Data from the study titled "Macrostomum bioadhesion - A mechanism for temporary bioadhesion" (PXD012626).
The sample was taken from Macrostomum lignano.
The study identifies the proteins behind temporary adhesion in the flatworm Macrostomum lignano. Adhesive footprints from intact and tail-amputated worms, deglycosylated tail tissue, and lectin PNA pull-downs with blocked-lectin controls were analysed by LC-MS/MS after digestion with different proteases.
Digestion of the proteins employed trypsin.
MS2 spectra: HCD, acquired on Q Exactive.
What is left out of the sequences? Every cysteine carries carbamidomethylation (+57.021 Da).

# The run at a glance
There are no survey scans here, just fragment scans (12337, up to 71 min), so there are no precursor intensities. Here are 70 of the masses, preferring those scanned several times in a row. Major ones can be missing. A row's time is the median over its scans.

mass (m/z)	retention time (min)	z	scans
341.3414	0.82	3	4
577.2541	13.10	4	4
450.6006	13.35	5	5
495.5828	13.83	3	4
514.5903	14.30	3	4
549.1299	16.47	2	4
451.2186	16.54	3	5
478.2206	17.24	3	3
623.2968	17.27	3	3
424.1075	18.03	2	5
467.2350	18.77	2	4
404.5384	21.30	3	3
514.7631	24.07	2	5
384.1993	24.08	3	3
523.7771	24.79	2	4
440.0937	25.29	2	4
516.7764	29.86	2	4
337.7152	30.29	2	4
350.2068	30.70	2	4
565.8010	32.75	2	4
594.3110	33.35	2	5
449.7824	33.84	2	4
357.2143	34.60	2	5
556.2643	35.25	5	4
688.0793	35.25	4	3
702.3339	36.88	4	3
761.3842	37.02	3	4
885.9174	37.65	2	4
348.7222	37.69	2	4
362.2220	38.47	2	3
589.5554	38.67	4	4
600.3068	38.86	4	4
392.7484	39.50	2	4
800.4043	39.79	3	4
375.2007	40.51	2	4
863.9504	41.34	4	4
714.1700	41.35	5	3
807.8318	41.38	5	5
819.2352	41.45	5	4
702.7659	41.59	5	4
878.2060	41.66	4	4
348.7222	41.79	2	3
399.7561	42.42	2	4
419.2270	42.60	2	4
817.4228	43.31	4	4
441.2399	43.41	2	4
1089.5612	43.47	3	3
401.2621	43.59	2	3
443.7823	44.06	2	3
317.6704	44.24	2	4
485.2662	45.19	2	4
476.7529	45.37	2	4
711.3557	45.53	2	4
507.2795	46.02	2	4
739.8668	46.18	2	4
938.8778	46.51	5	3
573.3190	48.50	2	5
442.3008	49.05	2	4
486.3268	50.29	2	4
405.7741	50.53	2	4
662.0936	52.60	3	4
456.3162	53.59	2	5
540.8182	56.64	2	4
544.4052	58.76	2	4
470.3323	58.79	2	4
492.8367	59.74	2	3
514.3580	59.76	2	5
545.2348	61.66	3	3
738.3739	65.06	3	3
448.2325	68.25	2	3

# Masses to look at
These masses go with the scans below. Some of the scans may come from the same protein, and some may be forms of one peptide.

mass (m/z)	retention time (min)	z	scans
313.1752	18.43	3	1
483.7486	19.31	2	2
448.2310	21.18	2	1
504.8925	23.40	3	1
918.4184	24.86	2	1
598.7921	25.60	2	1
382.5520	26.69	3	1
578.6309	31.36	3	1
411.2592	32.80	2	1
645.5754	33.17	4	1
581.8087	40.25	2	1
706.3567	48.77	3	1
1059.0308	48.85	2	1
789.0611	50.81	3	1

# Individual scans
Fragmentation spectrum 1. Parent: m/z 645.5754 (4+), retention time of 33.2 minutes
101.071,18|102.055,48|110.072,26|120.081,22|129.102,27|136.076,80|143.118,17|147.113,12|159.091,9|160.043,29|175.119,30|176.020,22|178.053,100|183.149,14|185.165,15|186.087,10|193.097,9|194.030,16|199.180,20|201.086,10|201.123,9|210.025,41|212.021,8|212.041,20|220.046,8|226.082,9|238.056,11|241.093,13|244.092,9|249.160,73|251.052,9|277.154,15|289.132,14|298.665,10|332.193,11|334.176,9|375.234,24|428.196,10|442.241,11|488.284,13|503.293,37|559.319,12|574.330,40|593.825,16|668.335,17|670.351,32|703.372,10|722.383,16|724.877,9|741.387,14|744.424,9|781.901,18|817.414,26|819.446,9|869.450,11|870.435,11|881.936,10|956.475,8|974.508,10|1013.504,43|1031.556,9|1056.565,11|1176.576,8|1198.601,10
Best hit: LRGDLDAETLNHINAENEAQSLR
How sure: secure
Could also be: n/a
Source protein: Intermediate filament b-like protein (if1, W0GAA8)
Fragment assignments: 101.07 is immonium Q, 102.06 is immonium E, 110.07 is immonium H, 175.12 is y(1), 375.23 is y(3), 442.24 is b(4), 503.29 is y(4), 574.33 is y(5), 668.34 is b(12)++, 670.35 is b(6), 703.37 is y(6), 724.88 is b(13)++, 741.39 is b(7), 781.90 is b(14)++, 817.41 is y(7), 870.44 is b(8), 881.94 is b(16)++, 1198.60 is b(11)

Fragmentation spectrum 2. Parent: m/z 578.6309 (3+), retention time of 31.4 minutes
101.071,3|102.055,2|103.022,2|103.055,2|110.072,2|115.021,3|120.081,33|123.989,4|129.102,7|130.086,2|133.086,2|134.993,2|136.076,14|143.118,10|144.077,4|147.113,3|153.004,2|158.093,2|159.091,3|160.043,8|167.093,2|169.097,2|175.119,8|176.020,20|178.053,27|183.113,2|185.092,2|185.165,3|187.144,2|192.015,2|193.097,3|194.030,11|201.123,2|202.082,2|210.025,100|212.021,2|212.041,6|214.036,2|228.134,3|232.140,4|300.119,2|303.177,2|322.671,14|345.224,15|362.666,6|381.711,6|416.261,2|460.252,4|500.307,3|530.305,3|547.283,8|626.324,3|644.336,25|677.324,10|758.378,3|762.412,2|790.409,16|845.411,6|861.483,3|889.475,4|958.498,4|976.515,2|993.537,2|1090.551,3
Best hit: YLRDELVSNPSDIGR
How sure: secure
Could also be: n/a
Source protein: Fibrinogen C-terminal domain-containing protein (A0A1I8J3T0)
Fragment assignments: 102.06 is immonium E, 136.08 is immonium Y, 158.09 is y(1)-NH3, 175.12 is y(1), 232.14 is y(2), 300.12 is internal-PSD, 322.67 is y(6)++, 345.22 is y(3), 460.25 is y(4), 547.28 is y(5), 626.32 is y(6)-H2O, 644.34 is y(6), 677.32 is b(5), 758.38 is y(7), 762.41 is a(6), 790.41 is b(6), 845.41 is y(8), 861.48 is a(7), 889.48 is b(7), 958.50 is b(8)-H2O, 976.52 is b(8), 1090.55 is b(9)

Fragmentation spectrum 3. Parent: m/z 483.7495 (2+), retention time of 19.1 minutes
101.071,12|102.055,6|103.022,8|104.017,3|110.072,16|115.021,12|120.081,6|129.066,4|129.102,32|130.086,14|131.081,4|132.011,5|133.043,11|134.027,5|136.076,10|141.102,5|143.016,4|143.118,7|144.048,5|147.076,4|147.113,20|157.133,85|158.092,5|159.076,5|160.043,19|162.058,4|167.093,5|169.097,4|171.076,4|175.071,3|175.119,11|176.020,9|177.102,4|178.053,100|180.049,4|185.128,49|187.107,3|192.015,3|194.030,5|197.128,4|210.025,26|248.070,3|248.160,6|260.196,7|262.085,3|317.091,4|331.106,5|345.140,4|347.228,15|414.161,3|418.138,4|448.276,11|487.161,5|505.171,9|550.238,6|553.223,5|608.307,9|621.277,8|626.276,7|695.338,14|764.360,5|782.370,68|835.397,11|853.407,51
Best hit: IASSCTSIK
How sure: secure
Could also be: n/a
Source protein: Large ribosomal subunit protein uL14 (BOX15_Mlig022461g1, A0A267EQJ2)
Fragment assignments: 129.10 is y(1)-H2O, 130.09 is y(1)-NH3, 131.08 is internal-AS-CO, 133.04 is immonium C(cam), 147.08 is internal-SS-CO, 147.11 is y(1), 157.13 is a(2), 159.08 is internal-AS, 175.07 is internal-SS, 185.13 is b(2), 248.07 is internal-SC, 260.20 is y(2), 262.09 is internal-CT, 347.23 is y(3), 448.28 is y(4), 608.31 is y(5), 695.34 is y(6), 764.36 is y(7)-H2O, 782.37 is y(7), 835.40 is y(8)-H2O, 853.41 is y(8)

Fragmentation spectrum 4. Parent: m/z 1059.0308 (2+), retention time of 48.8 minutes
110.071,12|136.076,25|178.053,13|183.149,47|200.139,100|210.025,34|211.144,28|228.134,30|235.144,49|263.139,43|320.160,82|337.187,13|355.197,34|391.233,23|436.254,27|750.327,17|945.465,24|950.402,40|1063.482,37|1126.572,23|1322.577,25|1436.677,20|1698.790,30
Best hit: NIPLGSVLCVLAENESDASK picked at isotope +1
How sure: probable
Could also be: n/a
Source protein: Acetyltransferase component of pyruvate dehydrogenase complex (BOX15_Mlig022719g1, A0A267EWN1)
Fragment assignments: 200.14 is a(2), 228.13 is b(2), 355.20 is internal-PLGS, 750.33 is y(7), 950.40 is y(9), 1063.48 is y(10), 1322.58 is y(12)

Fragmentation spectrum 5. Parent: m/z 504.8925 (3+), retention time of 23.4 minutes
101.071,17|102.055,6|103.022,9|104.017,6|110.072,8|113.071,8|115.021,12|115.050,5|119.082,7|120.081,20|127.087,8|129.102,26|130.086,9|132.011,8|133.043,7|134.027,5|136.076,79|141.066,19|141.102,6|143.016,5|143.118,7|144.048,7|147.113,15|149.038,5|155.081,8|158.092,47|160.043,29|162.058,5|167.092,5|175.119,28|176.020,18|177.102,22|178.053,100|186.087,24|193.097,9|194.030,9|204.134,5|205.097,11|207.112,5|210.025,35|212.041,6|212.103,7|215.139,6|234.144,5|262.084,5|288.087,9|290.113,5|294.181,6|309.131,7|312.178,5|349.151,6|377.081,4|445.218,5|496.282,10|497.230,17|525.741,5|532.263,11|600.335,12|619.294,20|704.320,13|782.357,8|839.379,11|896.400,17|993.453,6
Best hit: NAYGGGPGGYSGYHR
How sure: secure
Could also be: n/a
Source protein: Sm domain-containing protein (BOX15_Mlig003684g1, A0A267EZA0)
Fragment assignments: 110.07 is immonium H, 136.08 is immonium Y, 158.09 is a(2), 175.12 is y(1), 186.09 is b(2), 212.10 is internal-GGP, 312.18 is y(2), 349.15 is b(3), 497.23 is y(9)++, 525.74 is y(10)++, 532.26 is y(4), 619.29 is y(5), 782.36 is y(6), 839.38 is y(7), 896.40 is y(8), 993.45 is y(9)

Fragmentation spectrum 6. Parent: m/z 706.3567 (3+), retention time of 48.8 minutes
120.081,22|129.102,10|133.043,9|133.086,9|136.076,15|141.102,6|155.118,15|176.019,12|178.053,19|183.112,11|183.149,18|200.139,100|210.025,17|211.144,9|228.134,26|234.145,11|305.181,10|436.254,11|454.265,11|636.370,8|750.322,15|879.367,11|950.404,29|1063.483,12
Best hit: NIPLGSVLCVLAENESDASK picked at isotope +1
How sure: probable
Could also be: n/a
Source protein: Acetyltransferase component of pyruvate dehydrogenase complex (BOX15_Mlig022719g1, A0A267EWN1)
Fragment assignments: 129.10 is y(1)-H2O, 133.04 is immonium C(cam), 183.15 is internal-IP-CO, 200.14 is a(2), 211.14 is internal-IP, 228.13 is b(2), 234.15 is y(2), 305.18 is y(3), 454.27 is internal-PLGSV, 750.32 is y(7), 879.37 is y(8), 950.40 is y(9), 1063.48 is y(10)

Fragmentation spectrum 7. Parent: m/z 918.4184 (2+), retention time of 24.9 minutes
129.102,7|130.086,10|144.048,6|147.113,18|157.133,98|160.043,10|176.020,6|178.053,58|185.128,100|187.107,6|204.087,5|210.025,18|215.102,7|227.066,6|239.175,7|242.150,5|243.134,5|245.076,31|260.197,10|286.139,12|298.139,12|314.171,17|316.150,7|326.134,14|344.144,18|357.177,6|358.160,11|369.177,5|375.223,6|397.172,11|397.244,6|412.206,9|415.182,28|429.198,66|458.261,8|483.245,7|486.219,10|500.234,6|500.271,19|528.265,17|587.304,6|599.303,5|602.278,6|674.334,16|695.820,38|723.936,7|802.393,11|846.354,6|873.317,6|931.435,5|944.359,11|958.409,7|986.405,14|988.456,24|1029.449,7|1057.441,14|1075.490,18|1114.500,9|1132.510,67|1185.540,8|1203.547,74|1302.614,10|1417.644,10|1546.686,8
Best hit: no peptide assigned

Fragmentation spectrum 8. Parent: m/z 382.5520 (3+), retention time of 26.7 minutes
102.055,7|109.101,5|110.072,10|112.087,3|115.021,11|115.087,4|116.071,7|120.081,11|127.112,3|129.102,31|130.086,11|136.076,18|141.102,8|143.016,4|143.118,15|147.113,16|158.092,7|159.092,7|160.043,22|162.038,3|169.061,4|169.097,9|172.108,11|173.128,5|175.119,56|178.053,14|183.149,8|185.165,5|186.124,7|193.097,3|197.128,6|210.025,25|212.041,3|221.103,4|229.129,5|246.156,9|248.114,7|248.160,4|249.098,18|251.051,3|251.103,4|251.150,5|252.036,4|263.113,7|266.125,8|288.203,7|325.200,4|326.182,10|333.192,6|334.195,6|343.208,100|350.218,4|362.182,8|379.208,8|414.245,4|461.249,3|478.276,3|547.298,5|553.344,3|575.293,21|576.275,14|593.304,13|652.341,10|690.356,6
Best hit: QHLVDPIPAR
How sure: secure
Could also be: n/a
Source protein: Sm domain-containing protein (BOX15_Mlig003684g1, A0A267EZA0)
Fragment assignments: 110.07 is immonium H, 112.09 is immonium R-NH3, 141.10 is internal-PA-CO, 158.09 is y(1)-NH3, 169.10 is internal-PA, 172.11 is y(3)++, 175.12 is y(1), 229.13 is y(2)-NH3, 246.16 is y(2), 248.11 is b(2)-H2O, 249.10 is b(2)-NH3, 251.15 is internal-HL, 266.13 is b(2), 325.20 is y(3)-H2O, 326.18 is y(3)-NH3, 343.21 is y(3), 350.22 is internal-HLV, 362.18 is b(3)-NH3, 379.21 is b(3), 461.25 is b(4)-NH3, 478.28 is b(4), 553.34 is y(5), 575.29 is b(5)-H2O, 576.28 is b(5)-NH3, 593.30 is b(5), 690.36 is b(6)

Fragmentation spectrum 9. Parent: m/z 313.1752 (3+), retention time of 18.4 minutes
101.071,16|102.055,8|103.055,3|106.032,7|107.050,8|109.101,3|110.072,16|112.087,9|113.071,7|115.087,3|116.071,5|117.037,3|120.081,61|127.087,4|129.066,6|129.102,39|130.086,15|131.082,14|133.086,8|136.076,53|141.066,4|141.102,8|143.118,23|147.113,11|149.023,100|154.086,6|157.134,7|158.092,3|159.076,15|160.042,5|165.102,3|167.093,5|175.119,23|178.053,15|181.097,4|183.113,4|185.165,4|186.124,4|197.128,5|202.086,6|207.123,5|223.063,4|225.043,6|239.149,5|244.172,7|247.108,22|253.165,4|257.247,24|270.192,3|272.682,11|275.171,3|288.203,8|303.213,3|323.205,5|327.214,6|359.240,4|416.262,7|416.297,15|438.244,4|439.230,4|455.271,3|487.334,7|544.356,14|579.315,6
Best hit: EYTGALRK
How sure: probable
Could also be: n/a
Source protein: Uncharacterized protein (BOX15_Mlig003433g1, A0A267EUT6)
Fragment assignments: 102.06 is a(1), 112.09 is immonium R-NH3, 129.10 is y(1)-H2O, 130.09 is y(1)-NH3, 136.08 is immonium Y, 147.11 is y(1), 244.17 is y(4)++, 272.68 is y(5)++, 303.21 is y(2), 323.21 is y(6)++, 416.30 is y(3), 487.33 is y(4), 544.36 is y(5)

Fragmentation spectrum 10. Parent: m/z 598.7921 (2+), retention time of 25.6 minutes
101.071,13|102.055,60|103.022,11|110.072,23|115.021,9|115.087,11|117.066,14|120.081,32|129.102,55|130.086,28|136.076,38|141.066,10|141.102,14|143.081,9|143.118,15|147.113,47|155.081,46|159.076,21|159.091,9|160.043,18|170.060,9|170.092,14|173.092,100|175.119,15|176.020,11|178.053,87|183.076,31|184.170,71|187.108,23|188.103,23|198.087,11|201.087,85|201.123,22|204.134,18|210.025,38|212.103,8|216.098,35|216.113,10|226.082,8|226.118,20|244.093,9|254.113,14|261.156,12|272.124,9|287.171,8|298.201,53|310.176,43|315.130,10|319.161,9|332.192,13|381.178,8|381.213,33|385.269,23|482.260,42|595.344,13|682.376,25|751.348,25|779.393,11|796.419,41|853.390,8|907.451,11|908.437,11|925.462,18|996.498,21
Best hit: EAAENSLTAYK
How sure: secure
Could also be: n/a
Source protein: 14-3-3 protein epsilon (BOX15_Mlig008321g2, A0A267G3S1)
Fragment assignments: 102.06 is a(1), 115.09 is internal-AA-CO, 129.10 is y(1)-H2O, 130.09 is y(1)-NH3, 136.08 is immonium Y, 143.08 is internal-AA, 147.11 is y(1), 173.09 is a(2), 183.08 is b(2)-H2O, 201.09 is b(2), 201.12 is internal-SL, 216.10 is internal-EN-CO, 226.08 is internal-EN-H2O, 244.09 is internal-EN, 254.11 is b(3)-H2O, 272.12 is b(3), 310.18 is y(2), 315.13 is internal-AEN, 381.21 is y(3), 482.26 is y(4), 595.34 is y(5), 682.38 is y(6), 779.39 is y(7)-NH3, 796.42 is y(7), 907.45 is y(8)-H2O, 908.44 is y(8)-NH3, 925.46 is y(8), 996.50 is y(9)

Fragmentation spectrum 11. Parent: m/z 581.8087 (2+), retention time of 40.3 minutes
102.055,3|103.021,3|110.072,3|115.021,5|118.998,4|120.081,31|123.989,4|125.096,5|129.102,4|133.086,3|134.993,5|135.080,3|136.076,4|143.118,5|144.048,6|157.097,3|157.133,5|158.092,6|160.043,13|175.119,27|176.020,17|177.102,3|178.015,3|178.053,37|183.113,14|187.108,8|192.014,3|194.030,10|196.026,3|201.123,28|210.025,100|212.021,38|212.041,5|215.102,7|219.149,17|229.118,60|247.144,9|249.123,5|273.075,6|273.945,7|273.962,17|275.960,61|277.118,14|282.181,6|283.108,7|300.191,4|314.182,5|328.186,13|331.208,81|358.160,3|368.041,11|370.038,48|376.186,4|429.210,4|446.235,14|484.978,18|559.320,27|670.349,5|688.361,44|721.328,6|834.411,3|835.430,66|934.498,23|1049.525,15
Best hit: LDVFEIDGVR
How sure: secure
Could also be: n/a
Source protein: Fibrinogen C-terminal domain-containing protein (A0A1I8J3T0)
Fragment assignments: 102.06 is immonium E, 120.08 is immonium F, 129.10 is internal-GV-CO, 157.10 is internal-GV, 158.09 is y(1)-NH3, 175.12 is y(1), 187.11 is internal-DV-CO, 201.12 is a(2), 215.10 is internal-DV, 219.15 is internal-VF-CO, 229.12 is b(2), 247.14 is internal-VF, 249.12 is internal-FE-CO, 277.12 is internal-FE, 300.19 is a(3), 314.18 is y(3)-NH3, 328.19 is b(3), 331.21 is y(3), 358.16 is internal-EID, 376.19 is internal-VFE, 429.21 is y(4)-NH3, 446.24 is y(4), 559.32 is y(5), 670.35 is y(6)-H2O, 688.36 is y(6), 835.43 is y(7), 934.50 is y(8), 1049.53 is y(9)

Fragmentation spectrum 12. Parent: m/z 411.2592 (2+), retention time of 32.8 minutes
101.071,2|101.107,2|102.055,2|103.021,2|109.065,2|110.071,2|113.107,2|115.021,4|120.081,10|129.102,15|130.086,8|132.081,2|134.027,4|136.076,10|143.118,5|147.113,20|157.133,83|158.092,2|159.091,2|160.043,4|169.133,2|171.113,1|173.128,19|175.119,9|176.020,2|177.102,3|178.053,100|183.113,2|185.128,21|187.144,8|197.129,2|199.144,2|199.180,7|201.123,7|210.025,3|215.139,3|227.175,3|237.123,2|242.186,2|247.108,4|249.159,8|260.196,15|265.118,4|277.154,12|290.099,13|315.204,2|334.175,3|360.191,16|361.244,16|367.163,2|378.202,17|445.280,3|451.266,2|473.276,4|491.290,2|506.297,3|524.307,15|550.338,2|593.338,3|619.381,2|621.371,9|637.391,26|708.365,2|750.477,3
Best hit: ALLYTIK
How sure: secure
Could also be: n/a
Source protein: PKD_channel domain-containing protein (A0A1I8GLP2)
Fragment assignments: 101.11 is immonium K, 129.10 is y(1)-H2O, 130.09 is y(1)-NH3, 136.08 is immonium Y, 147.11 is y(1), 157.13 is a(2), 185.13 is b(2), 242.19 is y(2)-H2O, 260.20 is y(2), 360.19 is internal-LYT-H2O, 361.24 is y(3), 378.20 is internal-LYT, 506.30 is y(4)-H2O, 524.31 is y(4), 619.38 is y(5)-H2O, 637.39 is y(5), 750.48 is y(6)

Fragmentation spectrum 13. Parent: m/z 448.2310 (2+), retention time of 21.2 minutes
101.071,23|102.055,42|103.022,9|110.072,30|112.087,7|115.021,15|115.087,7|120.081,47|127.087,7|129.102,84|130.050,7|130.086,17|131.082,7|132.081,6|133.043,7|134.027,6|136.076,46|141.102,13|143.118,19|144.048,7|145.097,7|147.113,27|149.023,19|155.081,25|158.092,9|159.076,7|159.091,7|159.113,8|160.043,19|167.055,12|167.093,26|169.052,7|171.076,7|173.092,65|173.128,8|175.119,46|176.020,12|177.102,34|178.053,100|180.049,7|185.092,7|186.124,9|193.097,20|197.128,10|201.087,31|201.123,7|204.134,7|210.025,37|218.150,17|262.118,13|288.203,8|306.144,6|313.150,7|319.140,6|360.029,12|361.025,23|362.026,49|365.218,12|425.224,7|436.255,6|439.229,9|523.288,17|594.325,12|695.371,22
Best hit: AETASAFAK
How sure: secure
Could also be: n/a
Source protein: ANK_REP_REGION domain-containing protein (A0A1I8IA76)
Fragment assignments: 102.06 is immonium E, 120.08 is immonium F, 129.10 is y(1)-H2O, 130.09 is y(1)-NH3, 147.11 is y(1), 173.09 is a(2), 201.09 is b(2), 201.12 is y(2)-NH3, 218.15 is y(2), 306.14 is internal-SAF, 365.22 is y(3), 436.26 is y(4), 523.29 is y(5), 594.33 is y(6), 695.37 is y(7)

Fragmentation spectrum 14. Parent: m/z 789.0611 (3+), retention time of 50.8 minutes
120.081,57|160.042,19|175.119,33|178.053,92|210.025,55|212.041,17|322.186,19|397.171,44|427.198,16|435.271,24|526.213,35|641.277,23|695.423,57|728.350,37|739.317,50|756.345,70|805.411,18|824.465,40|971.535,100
Best hit: QCDRPVPPSDEIFEFIIFR
How sure: secure
Could also be: n/a
Source protein: Sm domain-containing protein (BOX15_Mlig003684g1, A0A267EZA0)
Fragment assignments: 120.08 is immonium F, 175.12 is y(1), 322.19 is y(2), 397.17 is internal-PPSD, 427.20 is b(7)++, 435.27 is y(3), 526.21 is internal-PPSDE, 641.28 is b(11)++, 695.42 is y(5), 728.35 is a(6), 739.32 is b(6)-NH3, 756.35 is b(6), 805.41 is y(13)++, 824.47 is y(6), 971.54 is y(7)

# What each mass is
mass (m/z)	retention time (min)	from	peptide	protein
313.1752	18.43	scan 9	EYTGALRK	Uncharacterized protein (A0A267EUT6)
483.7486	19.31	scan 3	IASSCTSIK	Large ribosomal subunit protein uL14 (A0A267EQJ2)
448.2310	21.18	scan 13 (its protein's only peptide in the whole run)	AETASAFAK	ANK_REP_REGION domain-containing protein (A0A1I8IA76) (rests on one peptide)
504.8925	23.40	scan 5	NAYGGGPGGYSGYHR	Sm domain-containing protein (A0A267EZA0)
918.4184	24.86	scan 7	no label	-
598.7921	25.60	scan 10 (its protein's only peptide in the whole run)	EAAENSLTAYK	14-3-3 protein epsilon (A0A267G3S1) (rests on one peptide)
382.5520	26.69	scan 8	QHLVDPIPAR	Sm domain-containing protein (A0A267EZA0)
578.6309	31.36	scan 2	YLRDELVSNPSDIGR	Fibrinogen C-terminal domain-containing protein (A0A1I8J3T0)
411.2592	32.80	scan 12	ALLYTIK	PKD_channel domain-containing protein (A0A1I8GLP2)
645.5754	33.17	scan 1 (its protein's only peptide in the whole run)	LRGDLDAETLNHINAENEAQSLR	if1 (rests on one peptide)
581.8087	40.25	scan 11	LDVFEIDGVR	Fibrinogen C-terminal domain-containing protein (A0A1I8J3T0)
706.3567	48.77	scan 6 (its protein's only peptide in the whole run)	NIPLGSVLCVLAENESDASK picked at isotope +1	Acetyltransferase component of pyruvate dehydrogenase complex (A0A267EWN1) (rests on one peptide)
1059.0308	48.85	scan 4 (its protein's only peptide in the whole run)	NIPLGSVLCVLAENESDASK picked at isotope +1	Acetyltransferase component of pyruvate dehydrogenase complex (A0A267EWN1) (rests on one peptide)
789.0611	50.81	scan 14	QCDRPVPPSDEIFEFIIFR	Sm domain-containing protein (A0A267EZA0)

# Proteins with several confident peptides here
- Scans 2 and 11: 2 peptides of Fibrinogen C-terminal domain-containing protein (A0A1I8J3T0). These scans cover residues 47-56 and 153-167 of its 384 residues.
- Scans 5, 8 and 14: 3 peptides of Sm domain-containing protein (BOX15_Mlig003684g1, A0A267EZA0). These scans cover residues 52-70, 291-305 and 406-415 of its 577 residues.